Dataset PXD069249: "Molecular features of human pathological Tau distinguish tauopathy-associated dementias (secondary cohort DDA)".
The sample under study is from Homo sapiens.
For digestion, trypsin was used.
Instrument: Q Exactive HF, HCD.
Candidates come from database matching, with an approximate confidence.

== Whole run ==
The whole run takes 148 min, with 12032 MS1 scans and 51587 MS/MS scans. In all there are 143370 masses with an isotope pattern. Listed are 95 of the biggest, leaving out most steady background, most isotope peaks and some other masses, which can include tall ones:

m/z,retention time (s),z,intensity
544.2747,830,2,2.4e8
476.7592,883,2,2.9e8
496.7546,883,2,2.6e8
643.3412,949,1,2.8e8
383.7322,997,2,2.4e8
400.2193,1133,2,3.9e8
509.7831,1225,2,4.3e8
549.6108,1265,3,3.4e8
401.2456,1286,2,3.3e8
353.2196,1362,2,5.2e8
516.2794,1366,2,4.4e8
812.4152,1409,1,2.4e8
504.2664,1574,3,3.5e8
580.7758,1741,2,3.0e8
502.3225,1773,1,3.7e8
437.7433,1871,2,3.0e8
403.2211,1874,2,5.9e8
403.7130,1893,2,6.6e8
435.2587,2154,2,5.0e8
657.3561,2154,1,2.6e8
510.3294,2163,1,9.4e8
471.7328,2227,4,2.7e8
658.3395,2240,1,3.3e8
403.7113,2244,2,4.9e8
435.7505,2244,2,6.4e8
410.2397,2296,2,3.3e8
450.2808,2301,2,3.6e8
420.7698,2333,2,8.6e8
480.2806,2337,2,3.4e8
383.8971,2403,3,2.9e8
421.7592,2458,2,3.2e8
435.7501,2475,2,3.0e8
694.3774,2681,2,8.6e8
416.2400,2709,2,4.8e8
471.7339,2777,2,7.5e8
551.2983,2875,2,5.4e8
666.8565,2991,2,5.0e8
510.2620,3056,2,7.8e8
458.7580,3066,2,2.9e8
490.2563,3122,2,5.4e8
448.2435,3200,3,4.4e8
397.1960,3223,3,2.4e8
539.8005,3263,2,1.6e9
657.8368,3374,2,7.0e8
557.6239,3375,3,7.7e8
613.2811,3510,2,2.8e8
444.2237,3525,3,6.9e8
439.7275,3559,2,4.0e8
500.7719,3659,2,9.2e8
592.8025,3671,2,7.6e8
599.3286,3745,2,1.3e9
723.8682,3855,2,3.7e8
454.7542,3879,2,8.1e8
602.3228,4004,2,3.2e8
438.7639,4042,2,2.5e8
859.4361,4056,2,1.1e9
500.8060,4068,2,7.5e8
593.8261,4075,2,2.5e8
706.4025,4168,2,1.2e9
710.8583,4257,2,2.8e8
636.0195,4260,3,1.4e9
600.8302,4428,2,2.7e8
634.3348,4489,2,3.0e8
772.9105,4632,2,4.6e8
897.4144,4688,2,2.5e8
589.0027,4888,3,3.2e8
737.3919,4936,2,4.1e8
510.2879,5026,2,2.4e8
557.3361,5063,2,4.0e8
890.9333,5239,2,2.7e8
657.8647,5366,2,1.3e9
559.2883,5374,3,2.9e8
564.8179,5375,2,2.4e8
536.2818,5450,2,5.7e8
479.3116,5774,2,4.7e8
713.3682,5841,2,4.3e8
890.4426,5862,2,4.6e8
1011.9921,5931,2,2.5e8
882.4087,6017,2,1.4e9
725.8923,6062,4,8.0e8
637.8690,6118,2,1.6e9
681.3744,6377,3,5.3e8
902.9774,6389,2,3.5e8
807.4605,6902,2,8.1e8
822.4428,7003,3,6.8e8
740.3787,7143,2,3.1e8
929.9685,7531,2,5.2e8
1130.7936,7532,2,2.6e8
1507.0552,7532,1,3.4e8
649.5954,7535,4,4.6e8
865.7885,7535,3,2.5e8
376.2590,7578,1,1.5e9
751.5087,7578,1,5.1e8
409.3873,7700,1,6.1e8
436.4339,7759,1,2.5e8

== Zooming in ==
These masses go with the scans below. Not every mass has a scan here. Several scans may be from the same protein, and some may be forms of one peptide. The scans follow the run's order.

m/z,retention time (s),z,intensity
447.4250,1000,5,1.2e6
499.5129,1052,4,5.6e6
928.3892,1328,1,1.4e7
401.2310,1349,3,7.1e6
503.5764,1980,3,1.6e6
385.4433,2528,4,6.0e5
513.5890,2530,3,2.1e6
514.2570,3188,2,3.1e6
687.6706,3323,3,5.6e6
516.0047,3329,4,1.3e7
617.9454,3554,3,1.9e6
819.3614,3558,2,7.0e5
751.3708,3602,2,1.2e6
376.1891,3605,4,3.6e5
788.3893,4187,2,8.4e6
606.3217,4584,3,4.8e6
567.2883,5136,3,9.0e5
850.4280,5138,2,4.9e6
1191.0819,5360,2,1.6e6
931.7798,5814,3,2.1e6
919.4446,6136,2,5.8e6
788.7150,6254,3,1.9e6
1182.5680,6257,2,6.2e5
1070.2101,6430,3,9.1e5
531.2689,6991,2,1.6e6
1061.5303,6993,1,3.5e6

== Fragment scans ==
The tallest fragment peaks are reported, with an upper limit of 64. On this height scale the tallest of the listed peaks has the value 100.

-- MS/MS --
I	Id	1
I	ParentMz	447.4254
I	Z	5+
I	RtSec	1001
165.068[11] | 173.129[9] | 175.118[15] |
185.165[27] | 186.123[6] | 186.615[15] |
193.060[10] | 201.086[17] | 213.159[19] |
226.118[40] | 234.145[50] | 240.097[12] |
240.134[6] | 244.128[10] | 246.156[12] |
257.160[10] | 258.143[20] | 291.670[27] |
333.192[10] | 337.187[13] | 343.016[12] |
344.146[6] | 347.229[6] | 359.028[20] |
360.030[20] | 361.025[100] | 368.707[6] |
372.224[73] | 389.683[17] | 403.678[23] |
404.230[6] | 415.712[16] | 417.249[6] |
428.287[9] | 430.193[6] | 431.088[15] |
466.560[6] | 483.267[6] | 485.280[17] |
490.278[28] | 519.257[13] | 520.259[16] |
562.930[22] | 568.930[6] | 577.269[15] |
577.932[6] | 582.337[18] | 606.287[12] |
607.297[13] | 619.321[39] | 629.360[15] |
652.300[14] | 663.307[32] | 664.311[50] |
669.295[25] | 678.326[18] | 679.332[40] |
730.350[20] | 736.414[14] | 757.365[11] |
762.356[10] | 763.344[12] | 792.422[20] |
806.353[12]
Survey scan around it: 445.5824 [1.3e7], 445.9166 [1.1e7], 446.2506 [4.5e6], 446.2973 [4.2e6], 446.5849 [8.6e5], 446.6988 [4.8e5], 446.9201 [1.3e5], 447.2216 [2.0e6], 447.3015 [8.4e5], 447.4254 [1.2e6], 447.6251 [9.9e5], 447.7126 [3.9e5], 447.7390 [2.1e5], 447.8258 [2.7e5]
What each peak is: [(186.615, "y3++"), (257.160, "y2-H2O"), (258.143, "y2-NH3"), (372.224, "y3"), (403.678, "b8++"), (607.297, "b12-H2O++"), (629.360, "y6"), (669.295, "b7"), (792.422, "y7"), (806.353, "b8")]
Top hit: GSGKDSHHPARTAHYGSLPQK selected as M+2 - 80% / none of these - 20%
Source protein: Myelin basic protein (MBP, P02686), if the peptide is right

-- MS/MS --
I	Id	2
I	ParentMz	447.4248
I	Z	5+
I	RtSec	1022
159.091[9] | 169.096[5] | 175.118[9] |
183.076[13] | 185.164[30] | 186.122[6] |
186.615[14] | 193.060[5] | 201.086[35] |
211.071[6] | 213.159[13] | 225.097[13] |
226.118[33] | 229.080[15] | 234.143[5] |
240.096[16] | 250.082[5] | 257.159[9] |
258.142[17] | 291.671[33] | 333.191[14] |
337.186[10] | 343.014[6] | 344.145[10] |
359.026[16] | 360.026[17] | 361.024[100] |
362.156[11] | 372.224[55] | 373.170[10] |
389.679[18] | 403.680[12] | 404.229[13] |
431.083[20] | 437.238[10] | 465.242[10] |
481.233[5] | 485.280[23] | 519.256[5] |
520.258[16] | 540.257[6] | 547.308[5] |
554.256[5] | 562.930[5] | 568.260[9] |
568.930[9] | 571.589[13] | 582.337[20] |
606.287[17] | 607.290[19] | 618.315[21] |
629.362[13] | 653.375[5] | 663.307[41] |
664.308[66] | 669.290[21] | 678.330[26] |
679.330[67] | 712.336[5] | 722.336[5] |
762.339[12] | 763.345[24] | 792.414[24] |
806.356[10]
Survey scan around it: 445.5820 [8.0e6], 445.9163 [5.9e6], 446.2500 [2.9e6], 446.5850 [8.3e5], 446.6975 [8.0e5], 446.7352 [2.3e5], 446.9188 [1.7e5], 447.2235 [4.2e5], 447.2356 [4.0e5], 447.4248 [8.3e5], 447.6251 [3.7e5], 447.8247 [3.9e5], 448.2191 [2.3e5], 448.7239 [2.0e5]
What each peak is: [(186.615, "y3++"), (257.159, "y2-H2O"), (258.142, "y2-NH3"), (372.224, "y3"), (403.680, "b8++"), (465.242, "y8++"), (607.290, "b12-H2O++"), (629.362, "y6"), (669.290, "b7"), (792.414, "y7"), (806.356, "b8")]
Top hit: GSGKDSHHPARTAHYGSLPQK selected as M+2 - 85% / none of these - 15%
Source protein: Myelin basic protein (MBP, P02686)

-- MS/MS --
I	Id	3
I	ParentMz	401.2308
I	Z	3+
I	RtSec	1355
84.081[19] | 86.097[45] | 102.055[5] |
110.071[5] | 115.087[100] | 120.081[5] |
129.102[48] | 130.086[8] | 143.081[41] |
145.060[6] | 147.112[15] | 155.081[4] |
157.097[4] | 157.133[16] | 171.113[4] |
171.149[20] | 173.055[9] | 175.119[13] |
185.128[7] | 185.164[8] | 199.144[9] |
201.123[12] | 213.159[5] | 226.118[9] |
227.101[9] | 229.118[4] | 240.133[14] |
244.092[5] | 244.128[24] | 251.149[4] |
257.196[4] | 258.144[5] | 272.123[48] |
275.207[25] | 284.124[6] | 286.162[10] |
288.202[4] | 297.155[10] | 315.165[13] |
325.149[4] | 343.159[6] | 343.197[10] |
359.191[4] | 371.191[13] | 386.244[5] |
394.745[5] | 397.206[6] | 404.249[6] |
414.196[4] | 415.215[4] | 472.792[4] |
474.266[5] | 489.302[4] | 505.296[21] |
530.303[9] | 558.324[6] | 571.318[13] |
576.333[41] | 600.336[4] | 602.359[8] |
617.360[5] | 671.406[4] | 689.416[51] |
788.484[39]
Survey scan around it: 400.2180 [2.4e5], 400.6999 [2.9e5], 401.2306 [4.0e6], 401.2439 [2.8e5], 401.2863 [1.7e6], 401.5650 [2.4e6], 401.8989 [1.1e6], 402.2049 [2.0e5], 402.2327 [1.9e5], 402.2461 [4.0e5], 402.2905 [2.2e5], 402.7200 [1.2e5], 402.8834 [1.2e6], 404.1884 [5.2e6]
What each peak is: [(84.081, "K-NH3 immonium"), (86.097, "L/I immonium"), (102.055, "E immonium"), (129.102, "y1-H2O"), (130.086, "y1-NH3"), (147.112, "y1"), (258.144, "y2-H2O"), (394.745, "y7++"), (414.196, "b4"), (558.324, "y5-H2O"), (576.333, "y5"), (671.406, "y6-H2O"), (689.416, "y6"), (788.484, "y7")]
Top hit: LNADVLKTAEK - 85% / none of these - 15%
Source protein: GTPase-activating protein and VPS9 domain-containing protein 1 (GAPVD1, Q14C86)

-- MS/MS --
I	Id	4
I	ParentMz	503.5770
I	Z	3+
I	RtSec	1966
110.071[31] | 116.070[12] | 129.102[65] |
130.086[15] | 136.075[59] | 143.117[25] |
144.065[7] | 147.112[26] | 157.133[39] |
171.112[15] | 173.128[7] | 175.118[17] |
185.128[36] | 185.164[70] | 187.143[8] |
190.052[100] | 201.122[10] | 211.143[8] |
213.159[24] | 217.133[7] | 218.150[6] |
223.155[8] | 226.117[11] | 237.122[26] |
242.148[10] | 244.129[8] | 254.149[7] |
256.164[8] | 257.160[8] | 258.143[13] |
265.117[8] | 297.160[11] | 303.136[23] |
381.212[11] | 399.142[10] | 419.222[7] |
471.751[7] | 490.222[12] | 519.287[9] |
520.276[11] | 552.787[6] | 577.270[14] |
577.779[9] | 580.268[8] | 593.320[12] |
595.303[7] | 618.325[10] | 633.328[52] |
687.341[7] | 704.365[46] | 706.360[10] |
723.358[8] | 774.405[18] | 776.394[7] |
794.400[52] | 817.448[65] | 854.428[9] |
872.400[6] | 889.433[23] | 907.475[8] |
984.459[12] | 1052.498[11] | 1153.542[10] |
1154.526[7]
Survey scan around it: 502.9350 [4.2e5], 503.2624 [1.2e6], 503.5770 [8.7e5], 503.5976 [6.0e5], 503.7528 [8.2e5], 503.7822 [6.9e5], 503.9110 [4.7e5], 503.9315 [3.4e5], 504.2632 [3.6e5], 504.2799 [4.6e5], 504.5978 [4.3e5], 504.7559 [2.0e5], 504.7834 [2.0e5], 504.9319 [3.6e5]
What each peak is: [(110.071, "H immonium"), (116.070, "a1"), (129.102, "y1-H2O"), (130.086, "y1-NH3"), (144.065, "b1"), (147.112, "y1"), (257.160, "y2-H2O"), (258.143, "y2-NH3"), (552.787, "y9++"), (854.428, "y7")]
Top hit: [Acetyl]-TSC[Propionamide]HIAEEHIQK - 90%
Source protein: Aspartoacylase (ASPA, P45381)

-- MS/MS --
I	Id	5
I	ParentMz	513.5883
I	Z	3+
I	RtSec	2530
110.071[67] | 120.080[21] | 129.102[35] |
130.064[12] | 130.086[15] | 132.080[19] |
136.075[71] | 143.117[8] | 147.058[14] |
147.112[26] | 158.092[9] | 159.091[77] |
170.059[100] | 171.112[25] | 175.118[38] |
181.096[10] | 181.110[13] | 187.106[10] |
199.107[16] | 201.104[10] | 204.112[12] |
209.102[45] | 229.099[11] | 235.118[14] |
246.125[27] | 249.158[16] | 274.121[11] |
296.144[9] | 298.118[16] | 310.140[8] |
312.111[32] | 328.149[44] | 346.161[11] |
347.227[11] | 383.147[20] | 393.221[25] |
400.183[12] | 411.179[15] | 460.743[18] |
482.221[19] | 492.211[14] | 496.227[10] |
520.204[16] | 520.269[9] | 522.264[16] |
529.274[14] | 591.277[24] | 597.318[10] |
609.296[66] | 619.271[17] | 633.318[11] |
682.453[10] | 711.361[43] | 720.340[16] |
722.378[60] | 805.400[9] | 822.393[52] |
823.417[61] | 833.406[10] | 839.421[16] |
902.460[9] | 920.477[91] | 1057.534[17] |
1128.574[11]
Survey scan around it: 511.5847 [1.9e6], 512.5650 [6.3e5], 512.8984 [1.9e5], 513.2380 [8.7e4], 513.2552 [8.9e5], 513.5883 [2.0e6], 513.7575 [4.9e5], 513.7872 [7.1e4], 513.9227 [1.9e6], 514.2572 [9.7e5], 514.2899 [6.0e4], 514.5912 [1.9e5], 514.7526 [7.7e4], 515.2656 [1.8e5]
What each peak is: [(110.071, "H immonium"), (120.080, "F immonium"), (158.092, "y1-NH3"), (171.112, "PT-CO internal"), (175.118, "y1"), (181.096, "PT-H2O internal"), (199.107, "PT internal"), (209.102, "HA internal"), (235.118, "HP internal"), (246.125, "a2"), (274.121, "b2"), (296.144, "y5-H2O++"), (310.140, "b5++"), (312.111, "C[Propionamide]H internal"), (346.161, "HAH internal"), (383.147, "C[Propionamide]HA internal"), (393.221, "y3"), (400.183, "b7-H2O++"), (411.179, "b3"), (460.743, "y8++"), (482.221, "b4"), (520.204, "C[Propionamide]HAH internal"), (520.269, "y9-H2O++"), (522.264, "y4"), (529.274, "y9++"), (591.277, "a5"), (609.296, "y5"), (619.271, "b5"), (633.318, "y11++"), (720.340, "y12++"), (722.378, "y6"), (902.460, "y8-H2O"), (920.477, "y8"), (1057.534, "y9"), (1128.574, "y10")]
Top hit: VC[Propionamide]HAHPTLSEAFR - 99%
Source protein: Dihydrolipoyl dehydrogenase, mitochondrial (DLD, P09622)
Likely co-fragmented peptide: WQNSYSIK, 2+, precursor 513.26. Ions: y1 147.112, y3 347.227, y5 597.318, y6 711.361, y7 839.421

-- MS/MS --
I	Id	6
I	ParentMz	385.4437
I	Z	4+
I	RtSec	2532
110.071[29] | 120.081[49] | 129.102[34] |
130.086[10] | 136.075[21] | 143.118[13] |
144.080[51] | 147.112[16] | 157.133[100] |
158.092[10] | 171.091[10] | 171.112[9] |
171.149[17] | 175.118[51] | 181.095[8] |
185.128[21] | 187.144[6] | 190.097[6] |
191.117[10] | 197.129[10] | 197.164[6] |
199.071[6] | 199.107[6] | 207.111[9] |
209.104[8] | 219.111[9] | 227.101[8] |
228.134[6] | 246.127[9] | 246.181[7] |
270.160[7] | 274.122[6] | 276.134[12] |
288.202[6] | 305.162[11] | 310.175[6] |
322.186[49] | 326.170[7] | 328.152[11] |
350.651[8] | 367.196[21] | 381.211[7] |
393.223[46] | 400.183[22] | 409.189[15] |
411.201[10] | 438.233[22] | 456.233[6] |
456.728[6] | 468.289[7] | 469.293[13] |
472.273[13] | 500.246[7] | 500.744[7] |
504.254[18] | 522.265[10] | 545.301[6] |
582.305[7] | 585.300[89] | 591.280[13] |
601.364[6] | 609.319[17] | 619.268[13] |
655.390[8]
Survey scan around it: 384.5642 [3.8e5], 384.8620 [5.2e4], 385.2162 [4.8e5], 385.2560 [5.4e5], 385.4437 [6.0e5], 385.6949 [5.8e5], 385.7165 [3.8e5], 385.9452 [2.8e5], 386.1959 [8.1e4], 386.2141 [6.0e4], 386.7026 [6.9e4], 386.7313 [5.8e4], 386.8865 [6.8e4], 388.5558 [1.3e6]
The same neutral mass as scan 5, at another charge and at about the same time. Shared peaks include that scan's b2, b5, y1, y3 and y4.
What each peak is: [(110.071, "H immonium"), (120.081, "F immonium"), (158.092, "y1-NH3"), (175.118, "y1"), (246.127, "a2"), (274.122, "b2"), (305.162, "y2-NH3"), (322.186, "y2"), (393.223, "y3"), (400.183, "b7-H2O++"), (409.189, "b7++"), (456.728, "b8-H2O++"), (500.246, "b9-H2O++"), (500.744, "b9-H2O++ isotope"), (504.254, "y4-H2O"), (522.265, "y4"), (591.280, "y5-H2O"), (619.268, "b5")]
Top hit: VC[Propionamide]HAHPTLSEAFR - 99%
Source protein: Dihydrolipoyl dehydrogenase, mitochondrial (DLD, P09622)

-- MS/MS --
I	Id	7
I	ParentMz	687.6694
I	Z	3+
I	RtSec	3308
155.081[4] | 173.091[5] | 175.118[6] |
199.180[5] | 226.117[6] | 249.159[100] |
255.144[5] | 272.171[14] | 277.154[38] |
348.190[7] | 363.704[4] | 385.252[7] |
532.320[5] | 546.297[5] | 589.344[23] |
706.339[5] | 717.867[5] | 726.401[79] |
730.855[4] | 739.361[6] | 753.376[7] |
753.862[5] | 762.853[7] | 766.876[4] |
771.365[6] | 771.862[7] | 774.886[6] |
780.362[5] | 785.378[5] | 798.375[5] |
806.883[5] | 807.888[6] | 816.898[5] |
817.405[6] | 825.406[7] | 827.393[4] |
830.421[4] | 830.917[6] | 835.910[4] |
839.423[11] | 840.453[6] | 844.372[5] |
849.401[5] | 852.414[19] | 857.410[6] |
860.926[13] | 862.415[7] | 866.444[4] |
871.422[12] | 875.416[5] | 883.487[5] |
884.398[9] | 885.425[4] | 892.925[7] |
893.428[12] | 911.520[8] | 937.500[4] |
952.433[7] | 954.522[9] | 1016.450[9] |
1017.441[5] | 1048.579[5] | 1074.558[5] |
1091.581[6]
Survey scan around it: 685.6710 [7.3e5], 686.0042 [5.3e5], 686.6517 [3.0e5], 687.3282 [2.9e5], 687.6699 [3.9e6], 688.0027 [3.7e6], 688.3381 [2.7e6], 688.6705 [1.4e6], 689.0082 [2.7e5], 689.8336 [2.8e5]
What each peak is: [(155.081, "AT-H2O internal"), (173.091, "AT internal"), (175.118, "y1"), (249.159, "a2"), (255.144, "y2-NH3"), (272.171, "y2"), (277.154, "b2"), (348.190, "b3"), (363.704, "y6++"), (385.252, "y3"), (532.320, "y4"), (546.297, "y9++"), (589.344, "y5"), (726.401, "y6"), (739.361, "y13-CH4SO++"), (762.853, "y13-NH3++"), (771.365, "y13++"), (771.862, "y13++ isotope"), (774.886, "y14-CH4SO++"), (798.375, "y14-NH3++"), (806.883, "y14++"), (825.406, "y15-CH4SO++"), (857.410, "y15++"), (860.926, "y16-CH4SO++"), (883.487, "y7"), (892.925, "y16++"), (893.428, "y16++ isotope"), (937.500, "y8-NH3"), (954.522, "y8"), (1074.558, "y9-NH3"), (1091.581, "y9")]
Top hit: YLATASTM[Oxidation]DHAR[Deamidated]HGFLPR - 90%
Source protein: Myelin basic protein (MBP, P02686)

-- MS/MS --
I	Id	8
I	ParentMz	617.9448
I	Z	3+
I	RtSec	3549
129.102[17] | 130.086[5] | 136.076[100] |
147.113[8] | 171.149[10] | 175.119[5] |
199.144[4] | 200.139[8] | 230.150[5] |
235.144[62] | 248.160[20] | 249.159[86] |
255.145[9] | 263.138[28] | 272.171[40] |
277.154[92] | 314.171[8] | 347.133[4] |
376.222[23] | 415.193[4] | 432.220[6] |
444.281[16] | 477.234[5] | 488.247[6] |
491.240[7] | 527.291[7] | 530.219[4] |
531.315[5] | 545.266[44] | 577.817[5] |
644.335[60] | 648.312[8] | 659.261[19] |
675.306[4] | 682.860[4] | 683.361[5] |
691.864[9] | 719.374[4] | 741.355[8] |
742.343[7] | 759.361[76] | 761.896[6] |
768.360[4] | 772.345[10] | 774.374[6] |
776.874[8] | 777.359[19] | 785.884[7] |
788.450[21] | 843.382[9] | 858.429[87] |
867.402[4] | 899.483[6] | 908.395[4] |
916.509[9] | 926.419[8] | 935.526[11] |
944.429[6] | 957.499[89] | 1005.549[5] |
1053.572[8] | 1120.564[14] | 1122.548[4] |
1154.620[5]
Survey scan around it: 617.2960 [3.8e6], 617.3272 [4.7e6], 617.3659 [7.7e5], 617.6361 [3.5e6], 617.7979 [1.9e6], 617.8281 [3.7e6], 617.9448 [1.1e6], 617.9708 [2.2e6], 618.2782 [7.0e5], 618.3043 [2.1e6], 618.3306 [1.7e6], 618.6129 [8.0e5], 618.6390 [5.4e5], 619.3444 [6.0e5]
What each peak is: [(129.102, "y1-H2O"), (130.086, "y1-NH3"), (147.113, "y1"), (415.193, "b3"), (432.220, "y4"), (530.219, "b4"), (648.312, "y6"), (659.261, "b5"), (772.345, "b6"), (777.359, "y7"), (843.382, "b7"), (908.395, "y8"), (926.419, "b8-H2O"), (944.429, "b8")]
Top hit: EREDEIATMECINNGK - 99%
Source protein: 4-trimethylaminobutyraldehyde dehydrogenase (ALDH9A1, P49189)

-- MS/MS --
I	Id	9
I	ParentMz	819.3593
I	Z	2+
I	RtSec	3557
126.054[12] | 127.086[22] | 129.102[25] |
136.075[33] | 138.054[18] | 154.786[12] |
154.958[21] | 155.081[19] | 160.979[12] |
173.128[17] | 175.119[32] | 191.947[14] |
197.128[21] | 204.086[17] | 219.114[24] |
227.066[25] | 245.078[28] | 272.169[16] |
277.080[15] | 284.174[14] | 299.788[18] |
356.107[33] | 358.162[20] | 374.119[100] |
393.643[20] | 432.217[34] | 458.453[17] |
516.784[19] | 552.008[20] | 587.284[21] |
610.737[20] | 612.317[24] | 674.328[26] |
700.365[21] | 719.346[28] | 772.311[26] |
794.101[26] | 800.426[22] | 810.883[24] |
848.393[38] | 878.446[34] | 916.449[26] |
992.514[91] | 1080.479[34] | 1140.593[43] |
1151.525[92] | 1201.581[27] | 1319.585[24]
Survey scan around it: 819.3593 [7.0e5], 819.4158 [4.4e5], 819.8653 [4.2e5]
What each peak is: [(129.102, "y1-H2O"), (227.066, "b2-H2O"), (245.078, "b2"), (356.107, "b3-H2O"), (358.162, "DEI internal"), (374.119, "b3"), (432.217, "y4"), (719.346, "y6"), (772.311, "b7-H2O"), (848.393, "y7"), (1080.479, "y9"), (1151.525, "y10")]
Top hit: EDEIATMEC[Propionamide]INNGK - 99%
Source protein: 4-trimethylaminobutyraldehyde dehydrogenase (ALDH9A1, P49189)

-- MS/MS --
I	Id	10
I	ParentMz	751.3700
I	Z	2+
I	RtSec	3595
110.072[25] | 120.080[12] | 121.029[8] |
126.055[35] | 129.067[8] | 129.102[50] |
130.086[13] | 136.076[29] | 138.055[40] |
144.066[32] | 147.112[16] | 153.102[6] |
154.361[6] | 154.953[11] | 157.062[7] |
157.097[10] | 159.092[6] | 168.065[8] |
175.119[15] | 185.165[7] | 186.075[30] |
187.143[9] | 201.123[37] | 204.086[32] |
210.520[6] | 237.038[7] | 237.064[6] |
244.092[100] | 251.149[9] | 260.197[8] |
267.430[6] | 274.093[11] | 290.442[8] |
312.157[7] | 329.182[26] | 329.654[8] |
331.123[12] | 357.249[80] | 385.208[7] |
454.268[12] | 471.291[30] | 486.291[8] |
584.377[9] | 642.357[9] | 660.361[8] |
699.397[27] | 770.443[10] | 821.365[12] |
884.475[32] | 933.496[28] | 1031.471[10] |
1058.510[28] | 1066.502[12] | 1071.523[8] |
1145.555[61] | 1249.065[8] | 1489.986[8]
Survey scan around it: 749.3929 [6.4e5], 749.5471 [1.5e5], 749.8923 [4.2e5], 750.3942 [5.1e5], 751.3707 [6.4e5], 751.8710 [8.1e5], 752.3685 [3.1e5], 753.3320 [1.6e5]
What each peak is: [(129.067, "b2"), (129.102, "y1-H2O"), (130.086, "y1-NH3"), (147.112, "y1"), (201.123, "IS internal"), (244.092, "b3"), (260.197, "y2"), (357.249, "y3"), (454.268, "y4-NH3"), (471.291, "y4"), (584.377, "y5"), (699.397, "y6"), (770.443, "y7"), (884.475, "y8"), (1058.510, "y9"), (1145.555, "y10")]
Top hit: AGDISC[Propionamide]NADINPLK - 99%
Source protein: Integrin alpha-2 (ITGA2, P17301)

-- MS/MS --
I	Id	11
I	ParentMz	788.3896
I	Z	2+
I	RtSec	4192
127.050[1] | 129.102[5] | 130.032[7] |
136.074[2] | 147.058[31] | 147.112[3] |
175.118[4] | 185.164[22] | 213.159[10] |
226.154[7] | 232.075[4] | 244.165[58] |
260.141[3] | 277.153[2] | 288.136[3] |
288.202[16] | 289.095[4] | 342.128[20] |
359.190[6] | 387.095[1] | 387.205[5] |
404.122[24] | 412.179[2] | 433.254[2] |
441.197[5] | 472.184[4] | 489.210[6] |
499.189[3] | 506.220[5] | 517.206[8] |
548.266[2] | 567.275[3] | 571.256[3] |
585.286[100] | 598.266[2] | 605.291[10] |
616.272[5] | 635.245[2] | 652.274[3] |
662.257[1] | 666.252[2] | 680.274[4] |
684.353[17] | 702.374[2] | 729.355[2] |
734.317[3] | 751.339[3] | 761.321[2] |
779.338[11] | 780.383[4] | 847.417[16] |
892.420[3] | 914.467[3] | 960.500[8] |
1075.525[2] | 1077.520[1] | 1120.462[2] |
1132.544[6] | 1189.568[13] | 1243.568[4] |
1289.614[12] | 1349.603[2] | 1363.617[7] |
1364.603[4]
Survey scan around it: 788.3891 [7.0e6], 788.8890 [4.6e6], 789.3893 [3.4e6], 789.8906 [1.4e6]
What each peak is: [(129.102, "y1-H2O"), (136.074, "Y immonium"), (147.112, "y1"), (185.164, "a2"), (213.159, "b2"), (226.154, "y2-H2O"), (232.075, "C[Propionamide]G internal"), (244.165, "y2"), (260.141, "LC[Propionamide]-CO internal"), (277.153, "IY internal"), (288.136, "LC[Propionamide] internal"), (289.095, "C[Propionamide]GG internal"), (342.128, "PED internal"), (359.190, "y3"), (387.205, "b3"), (404.122, "C[Propionamide]GGD internal"), (441.197, "VPED internal"), (567.275, "y5-H2O"), (585.286, "y5"), (598.266, "b6-H2O"), (616.272, "b6"), (684.353, "y6"), (729.355, "b7"), (847.417, "y7"), (892.420, "b8"), (960.500, "y8"), (1075.525, "y9"), (1132.544, "y10"), (1189.568, "y11"), (1363.617, "y12")]
Top hit: VLC[Propionamide]GGDIYVPEDPK - 99%
Source protein: 4-trimethylaminobutyraldehyde dehydrogenase (ALDH9A1, P49189)

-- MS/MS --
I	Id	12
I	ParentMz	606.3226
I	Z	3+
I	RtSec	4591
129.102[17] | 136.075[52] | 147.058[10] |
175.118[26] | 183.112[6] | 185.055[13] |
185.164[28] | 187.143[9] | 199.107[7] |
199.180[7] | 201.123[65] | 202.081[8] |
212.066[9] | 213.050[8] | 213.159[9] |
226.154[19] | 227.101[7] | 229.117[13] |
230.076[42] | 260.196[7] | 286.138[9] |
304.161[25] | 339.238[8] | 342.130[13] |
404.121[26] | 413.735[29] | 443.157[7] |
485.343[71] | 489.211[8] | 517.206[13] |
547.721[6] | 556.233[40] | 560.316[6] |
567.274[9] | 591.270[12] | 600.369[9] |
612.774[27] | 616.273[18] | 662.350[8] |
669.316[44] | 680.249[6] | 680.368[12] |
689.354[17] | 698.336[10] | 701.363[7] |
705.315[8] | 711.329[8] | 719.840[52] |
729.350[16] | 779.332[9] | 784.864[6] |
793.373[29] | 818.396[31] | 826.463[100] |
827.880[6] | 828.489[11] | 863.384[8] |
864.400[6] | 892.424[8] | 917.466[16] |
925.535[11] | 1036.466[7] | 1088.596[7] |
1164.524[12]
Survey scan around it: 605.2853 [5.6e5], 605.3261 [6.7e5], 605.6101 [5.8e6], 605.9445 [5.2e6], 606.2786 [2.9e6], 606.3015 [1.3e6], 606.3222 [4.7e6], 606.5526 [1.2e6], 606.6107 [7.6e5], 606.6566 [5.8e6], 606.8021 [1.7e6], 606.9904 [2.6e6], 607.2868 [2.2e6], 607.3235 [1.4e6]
Relative to scan 11, this peptide measures about 241.18 Da heavier. Shared peaks include scan 11's b2, b6, b7 and b8. Moved by the same mass: that scan's y2 to 485.343 (y4 here), y3 to 600.369 (y5 here), y5 to 826.463 (y7 here), y6 to 925.535 (y8 here), y7 to 1088.596 (y9 here).
What each peak is: [(129.102, "y1-H2O"), (136.075, "Y immonium"), (185.164, "a2"), (213.159, "b2"), (230.076, "GGD internal"), (260.196, "y2"), (286.138, "GDI internal"), (339.238, "PKL internal"), (342.130, "PED internal"), (404.121, "C[Propionamide]GGD internal"), (413.735, "y7++"), (485.343, "y4"), (567.274, "PEDPK internal"), (600.369, "y5"), (616.273, "b6"), (701.363, "a7"), (729.350, "b7"), (826.463, "y7"), (892.424, "b8"), (925.535, "y8"), (1088.596, "y9")]
Top hit: VLC[Propionamide]GGDIYVPEDPKLK - 99%
Source protein: 4-trimethylaminobutyraldehyde dehydrogenase (ALDH9A1, P49189)

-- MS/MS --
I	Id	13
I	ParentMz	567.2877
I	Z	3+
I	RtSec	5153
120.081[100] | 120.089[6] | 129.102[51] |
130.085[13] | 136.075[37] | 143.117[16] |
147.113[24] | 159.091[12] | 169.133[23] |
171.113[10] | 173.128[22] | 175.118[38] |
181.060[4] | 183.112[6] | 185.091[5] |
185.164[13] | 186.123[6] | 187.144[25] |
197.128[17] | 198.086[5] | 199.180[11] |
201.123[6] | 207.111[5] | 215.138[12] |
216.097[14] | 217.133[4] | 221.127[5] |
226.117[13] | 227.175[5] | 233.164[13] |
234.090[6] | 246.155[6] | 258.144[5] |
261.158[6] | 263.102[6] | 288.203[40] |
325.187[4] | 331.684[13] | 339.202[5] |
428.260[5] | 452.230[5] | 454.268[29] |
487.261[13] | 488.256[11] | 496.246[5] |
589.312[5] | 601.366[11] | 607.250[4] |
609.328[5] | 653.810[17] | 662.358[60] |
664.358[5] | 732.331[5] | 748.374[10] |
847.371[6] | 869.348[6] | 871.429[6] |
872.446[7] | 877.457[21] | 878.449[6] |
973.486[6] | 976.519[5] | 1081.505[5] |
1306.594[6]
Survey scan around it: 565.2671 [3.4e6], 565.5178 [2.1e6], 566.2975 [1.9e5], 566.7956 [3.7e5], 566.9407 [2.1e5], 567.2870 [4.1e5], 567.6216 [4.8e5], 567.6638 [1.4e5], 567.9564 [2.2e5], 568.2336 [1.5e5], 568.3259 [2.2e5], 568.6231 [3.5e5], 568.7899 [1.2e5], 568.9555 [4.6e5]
What each peak is: [(120.081, "F immonium"), (136.075, "Y immonium"), (175.118, "y1"), (325.187, "PLN internal"), (331.684, "y5++"), (339.202, "QPL internal"), (452.230, "y3"), (607.250, "b6-H2O"), (662.358, "y5"), (877.457, "y7"), (976.519, "y8")]
Top hit: MSTGTFVVSQPLNYR - 90%
Source protein: 4-trimethylaminobutyraldehyde dehydrogenase (ALDH9A1, P49189)

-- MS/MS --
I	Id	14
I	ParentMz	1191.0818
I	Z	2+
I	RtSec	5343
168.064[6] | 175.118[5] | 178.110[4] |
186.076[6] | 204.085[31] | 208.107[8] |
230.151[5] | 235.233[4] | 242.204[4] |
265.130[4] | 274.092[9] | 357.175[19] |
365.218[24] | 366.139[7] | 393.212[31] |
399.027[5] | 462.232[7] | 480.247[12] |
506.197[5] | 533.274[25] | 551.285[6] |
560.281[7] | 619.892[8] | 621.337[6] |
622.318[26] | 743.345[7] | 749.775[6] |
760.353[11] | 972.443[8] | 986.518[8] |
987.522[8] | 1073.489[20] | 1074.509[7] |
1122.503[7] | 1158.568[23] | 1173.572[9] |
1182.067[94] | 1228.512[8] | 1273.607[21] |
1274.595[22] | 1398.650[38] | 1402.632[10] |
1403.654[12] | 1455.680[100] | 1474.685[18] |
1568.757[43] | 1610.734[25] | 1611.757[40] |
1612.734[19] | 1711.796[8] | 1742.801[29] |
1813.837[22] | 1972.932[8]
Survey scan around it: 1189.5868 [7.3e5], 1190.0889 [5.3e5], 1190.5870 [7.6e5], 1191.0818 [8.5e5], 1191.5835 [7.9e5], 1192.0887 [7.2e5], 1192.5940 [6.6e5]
What each peak is: [(175.118, "y1"), (208.107, "b2-H2O"), (393.212, "b4-NH3"), (480.247, "b5-NH3"), (621.337, "b7-H2O"), (622.318, "b7-NH3"), (743.345, "y6"), (972.443, "y8"), (1073.489, "y9"), (1182.067, "precursor-H2O++"), (1398.650, "y12"), (1455.680, "y13"), (1568.757, "y14"), (1742.801, "y15"), (1813.837, "y16")]
Top hit: QPALSAAC[Propionamide]LGPEVTTQYGGQYR - 90%
Source protein: Acylamino-acid-releasing enzyme (APEH, P13798)

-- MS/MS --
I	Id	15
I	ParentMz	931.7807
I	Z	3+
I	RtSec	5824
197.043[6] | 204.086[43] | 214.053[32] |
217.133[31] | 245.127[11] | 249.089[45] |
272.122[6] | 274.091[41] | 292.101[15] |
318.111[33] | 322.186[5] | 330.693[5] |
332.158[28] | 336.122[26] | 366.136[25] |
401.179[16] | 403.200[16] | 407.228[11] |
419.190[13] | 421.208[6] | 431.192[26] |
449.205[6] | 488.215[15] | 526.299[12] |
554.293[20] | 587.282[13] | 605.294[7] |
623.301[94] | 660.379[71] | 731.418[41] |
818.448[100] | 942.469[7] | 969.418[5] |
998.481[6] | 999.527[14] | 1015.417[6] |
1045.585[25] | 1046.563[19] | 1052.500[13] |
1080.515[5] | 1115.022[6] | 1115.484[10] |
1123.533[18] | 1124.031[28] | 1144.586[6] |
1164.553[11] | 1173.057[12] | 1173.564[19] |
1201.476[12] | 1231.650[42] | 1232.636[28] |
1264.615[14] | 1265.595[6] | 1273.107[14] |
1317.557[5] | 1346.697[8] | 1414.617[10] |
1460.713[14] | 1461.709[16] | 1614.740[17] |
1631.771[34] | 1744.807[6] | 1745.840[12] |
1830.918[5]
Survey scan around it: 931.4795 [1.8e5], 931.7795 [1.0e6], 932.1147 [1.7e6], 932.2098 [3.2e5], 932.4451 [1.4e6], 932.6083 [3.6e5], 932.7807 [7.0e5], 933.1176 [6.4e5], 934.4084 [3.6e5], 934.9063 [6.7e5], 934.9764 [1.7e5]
What each peak is: [(249.089, "b2"), (272.122, "b3-CH4SO"), (318.111, "b3-H2O"), (322.186, "y2"), (330.693, "y5++"), (336.122, "b3"), (421.208, "a4"), (431.192, "b4-H2O"), (449.205, "b4"), (660.379, "y5"), (731.418, "y6"), (818.448, "y7"), (998.481, "y18++"), (1045.585, "y9"), (1115.022, "y20-NH3++"), (1123.533, "y20++"), (1124.031, "y20++ isotope"), (1164.553, "y21-NH3++"), (1173.057, "y21++"), (1173.564, "y21++ isotope"), (1231.650, "y11"), (1264.615, "y23-NH3++"), (1273.107, "y23++"), (1460.713, "y13"), (1461.709, "y13 isotope"), (1614.740, "y15-NH3"), (1631.771, "y15")]
Top hit: TM[Oxidation]SIVSYNHLGNNDGENLSAPLQFR - 99%
Source protein: Inositol-3-phosphate synthase 1 (ISYNA1, Q9NPH2)

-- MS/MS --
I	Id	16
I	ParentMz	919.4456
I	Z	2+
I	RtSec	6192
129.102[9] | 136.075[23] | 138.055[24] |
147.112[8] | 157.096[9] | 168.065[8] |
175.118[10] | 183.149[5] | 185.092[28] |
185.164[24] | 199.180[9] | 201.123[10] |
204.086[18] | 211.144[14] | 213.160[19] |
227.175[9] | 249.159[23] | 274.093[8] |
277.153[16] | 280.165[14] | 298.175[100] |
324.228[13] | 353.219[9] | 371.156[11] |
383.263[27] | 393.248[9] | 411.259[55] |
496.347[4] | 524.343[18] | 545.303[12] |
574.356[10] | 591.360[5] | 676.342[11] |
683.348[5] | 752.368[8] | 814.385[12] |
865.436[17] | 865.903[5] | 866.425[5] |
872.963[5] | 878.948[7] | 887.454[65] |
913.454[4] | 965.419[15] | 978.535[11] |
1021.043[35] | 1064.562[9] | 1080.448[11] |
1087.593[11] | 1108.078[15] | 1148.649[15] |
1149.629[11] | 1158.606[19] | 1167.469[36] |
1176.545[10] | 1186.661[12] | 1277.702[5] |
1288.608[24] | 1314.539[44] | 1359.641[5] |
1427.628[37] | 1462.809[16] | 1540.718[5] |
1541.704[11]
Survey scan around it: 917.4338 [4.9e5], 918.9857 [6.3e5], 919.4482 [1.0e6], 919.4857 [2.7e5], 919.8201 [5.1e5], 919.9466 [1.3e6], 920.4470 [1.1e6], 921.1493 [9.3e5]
What each peak is: [(129.102, "y1-H2O"), (147.112, "y1"), (157.096, "a2"), (185.092, "b2"), (280.165, "b3-H2O"), (298.175, "b3"), (324.228, "PLI internal"), (383.263, "a4"), (393.248, "b4-H2O"), (411.259, "b4"), (496.347, "a5"), (524.343, "b5"), (545.303, "y5"), (676.342, "y6"), (965.419, "y8"), (1080.448, "y9"), (1167.469, "y10"), (1314.539, "y11"), (1427.628, "y12"), (1540.718, "y13")]
Top hit: SPLIIFSDC[Propionamide]DMNNAVK - 99%
Source protein: 4-trimethylaminobutyraldehyde dehydrogenase (ALDH9A1, P49189)

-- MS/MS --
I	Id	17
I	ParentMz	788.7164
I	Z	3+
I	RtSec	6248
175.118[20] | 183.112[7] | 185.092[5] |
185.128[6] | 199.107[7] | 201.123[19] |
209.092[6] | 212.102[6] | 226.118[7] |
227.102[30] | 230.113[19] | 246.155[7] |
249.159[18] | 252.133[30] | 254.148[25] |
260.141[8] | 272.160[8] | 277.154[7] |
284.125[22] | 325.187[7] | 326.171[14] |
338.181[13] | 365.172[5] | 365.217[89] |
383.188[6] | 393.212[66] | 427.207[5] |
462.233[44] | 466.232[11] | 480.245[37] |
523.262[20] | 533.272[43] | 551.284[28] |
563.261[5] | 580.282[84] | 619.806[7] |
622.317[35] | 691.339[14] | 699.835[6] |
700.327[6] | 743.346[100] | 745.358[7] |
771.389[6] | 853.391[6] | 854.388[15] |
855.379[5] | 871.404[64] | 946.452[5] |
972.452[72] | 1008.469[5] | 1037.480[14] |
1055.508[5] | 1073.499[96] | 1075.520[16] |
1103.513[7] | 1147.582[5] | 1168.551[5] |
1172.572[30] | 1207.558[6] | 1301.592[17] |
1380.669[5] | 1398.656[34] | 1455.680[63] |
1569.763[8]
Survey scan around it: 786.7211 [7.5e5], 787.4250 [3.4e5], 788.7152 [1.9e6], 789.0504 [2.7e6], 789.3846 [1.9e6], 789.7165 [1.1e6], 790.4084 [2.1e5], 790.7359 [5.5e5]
Relative to scan 14, this peptide measures about 17.02 Da lighter. Recurring here: that scan's y1, y6, y8, y9, y12 and y13.
What each peak is: [(175.118, "y1"), (183.112, "LS-H2O internal"), (185.128, "AL internal"), (199.107, "PE-CO internal"), (201.123, "LS internal"), (209.092, "b2"), (212.102, "TQ-H2O internal"), (227.102, "PE internal"), (230.113, "TQ internal"), (252.133, "a3"), (254.148, "ALS-H2O internal"), (272.160, "ALS internal"), (284.125, "GPE internal"), (326.171, "PEV internal"), (338.181, "y2"), (365.217, "a4"), (393.212, "b4"), (462.233, "b5-H2O"), (480.245, "b5"), (523.262, "y4"), (533.272, "b6-H2O"), (551.284, "b6"), (563.261, "y5-NH3"), (580.282, "y5"), (622.317, "b7"), (699.835, "y12++"), (743.346, "y6"), (871.404, "y7"), (972.452, "y8"), (1073.499, "y9"), (1172.572, "y10"), (1398.656, "y12"), (1455.680, "y13")]
Top hit: [Gln->pyro-Glu]-QPALSAAC[Propionamide]LGPEVTTQYGGQYR - 99%
Source protein: Acylamino-acid-releasing enzyme (APEH, P13798)

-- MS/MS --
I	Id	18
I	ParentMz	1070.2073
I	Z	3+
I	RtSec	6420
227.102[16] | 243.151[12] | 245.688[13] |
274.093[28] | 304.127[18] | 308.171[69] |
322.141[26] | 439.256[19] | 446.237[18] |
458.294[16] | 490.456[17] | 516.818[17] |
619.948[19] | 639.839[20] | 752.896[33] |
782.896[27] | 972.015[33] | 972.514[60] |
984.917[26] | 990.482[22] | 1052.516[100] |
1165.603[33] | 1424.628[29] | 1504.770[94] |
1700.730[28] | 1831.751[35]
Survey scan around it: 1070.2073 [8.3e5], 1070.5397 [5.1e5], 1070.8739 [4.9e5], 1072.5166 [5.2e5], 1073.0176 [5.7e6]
What each peak is: -
Top hit: unassigned

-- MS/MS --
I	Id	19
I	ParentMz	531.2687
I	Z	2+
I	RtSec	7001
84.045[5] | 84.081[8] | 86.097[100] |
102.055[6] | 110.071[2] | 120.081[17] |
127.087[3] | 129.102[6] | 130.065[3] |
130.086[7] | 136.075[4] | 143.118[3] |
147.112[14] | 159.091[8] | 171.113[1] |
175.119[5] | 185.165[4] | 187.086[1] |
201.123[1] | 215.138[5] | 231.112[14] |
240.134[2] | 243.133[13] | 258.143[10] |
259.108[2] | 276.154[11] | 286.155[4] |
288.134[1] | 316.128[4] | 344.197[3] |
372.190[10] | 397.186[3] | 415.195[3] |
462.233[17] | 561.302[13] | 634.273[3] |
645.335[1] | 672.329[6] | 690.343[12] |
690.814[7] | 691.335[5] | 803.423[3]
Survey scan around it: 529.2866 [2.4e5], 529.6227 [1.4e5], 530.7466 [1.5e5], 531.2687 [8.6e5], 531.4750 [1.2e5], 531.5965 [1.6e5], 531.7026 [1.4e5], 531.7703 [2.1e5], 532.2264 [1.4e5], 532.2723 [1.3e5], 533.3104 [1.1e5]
What each peak is: [(84.045, "a1"), (84.081, "K-NH3 immonium"), (86.097, "L/I immonium"), (102.055, "E immonium"), (120.081, "F immonium"), (129.102, "y1-H2O"), (130.086, "y1-NH3"), (147.112, "y1"), (159.091, "W immonium"), (215.138, "LE-CO internal"), (231.112, "a2"), (243.133, "LE internal"), (258.143, "y2-H2O"), (259.108, "b2"), (276.154, "y2"), (286.155, "VW internal"), (288.134, "WE-CO internal"), (316.128, "WE internal"), (344.197, "a3"), (372.190, "b3"), (397.186, "EVW-H2O internal"), (415.195, "EVW internal"), (462.233, "y3"), (561.302, "y4"), (672.329, "y5-H2O"), (690.343, "y5"), (803.423, "y6")]
Top hit: [Gln->pyro-Glu]-QFLEVWEK - 99%
Source protein: Acylamino-acid-releasing enzyme (APEH, P13798)

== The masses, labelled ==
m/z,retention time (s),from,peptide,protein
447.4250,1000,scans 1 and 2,GSGKDSHHPARTAHYGSLPQK selected as M+2,MBP
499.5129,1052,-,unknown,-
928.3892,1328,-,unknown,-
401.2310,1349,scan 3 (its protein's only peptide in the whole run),LNADVLKTAEK,GAPVD1 (rests on one peptide)
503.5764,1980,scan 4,[Acetyl]-TSC[Propionamide]HIAEEHIQK,ASPA
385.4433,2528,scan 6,VC[Propionamide]HAHPTLSEAFR,DLD
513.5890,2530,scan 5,VC[Propionamide]HAHPTLSEAFR,DLD
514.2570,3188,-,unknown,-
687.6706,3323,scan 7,YLATASTM[Oxidation]DHAR[Deamidated]HGFLPR,MBP
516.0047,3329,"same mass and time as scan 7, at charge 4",YLATASTM[Oxidation]DHAR[Deamidated]HGFLPR,MBP
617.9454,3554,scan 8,EREDEIATMECINNGK,ALDH9A1
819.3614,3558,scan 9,EDEIATMEC[Propionamide]INNGK,ALDH9A1
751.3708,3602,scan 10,AGDISC[Propionamide]NADINPLK,ITGA2
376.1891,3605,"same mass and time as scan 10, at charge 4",AGDISC[Propionamide]NADINPLK,ITGA2
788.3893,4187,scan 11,VLC[Propionamide]GGDIYVPEDPK,ALDH9A1
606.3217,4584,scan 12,VLC[Propionamide]GGDIYVPEDPKLK,ALDH9A1
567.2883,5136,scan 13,MSTGTFVVSQPLNYR,ALDH9A1
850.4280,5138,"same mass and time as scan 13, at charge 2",MSTGTFVVSQPLNYR,ALDH9A1
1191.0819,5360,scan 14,QPALSAAC[Propionamide]LGPEVTTQYGGQYR,APEH
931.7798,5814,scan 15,TM[Oxidation]SIVSYNHLGNNDGENLSAPLQFR,ISYNA1
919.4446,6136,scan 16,SPLIIFSDC[Propionamide]DMNNAVK,ALDH9A1
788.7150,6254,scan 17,[Gln->pyro-Glu]-QPALSAAC[Propionamide]LGPEVTTQYGGQYR,APEH
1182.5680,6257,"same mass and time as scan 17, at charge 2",[Gln->pyro-Glu]-QPALSAAC[Propionamide]LGPEVTTQYGGQYR,APEH
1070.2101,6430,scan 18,unknown,-
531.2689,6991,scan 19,[Gln->pyro-Glu]-QFLEVWEK,APEH
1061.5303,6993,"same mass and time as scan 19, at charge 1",[Gln->pyro-Glu]-QFLEVWEK,APEH

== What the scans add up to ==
- Scans 2 and 7: 2 peptides of Myelin basic protein (MBP, P02686). These scans cover residues 148-165 and 189-209 of its 304 residues. Scan 1 may belong here too.
- Scans 8, 9, 11, 12, 13 and 16: 6 peptides of 4-trimethylaminobutyraldehyde dehydrogenase (ALDH9A1, P49189). These scans cover residues 1-15, 86-101, 259-274 and 353-368 of its 494 residues.
- Scans 14, 17 and 19: 2 peptides of Acylamino-acid-releasing enzyme (APEH, P13798). These scans cover residues 23-44 and 119-126 of its 732 residues.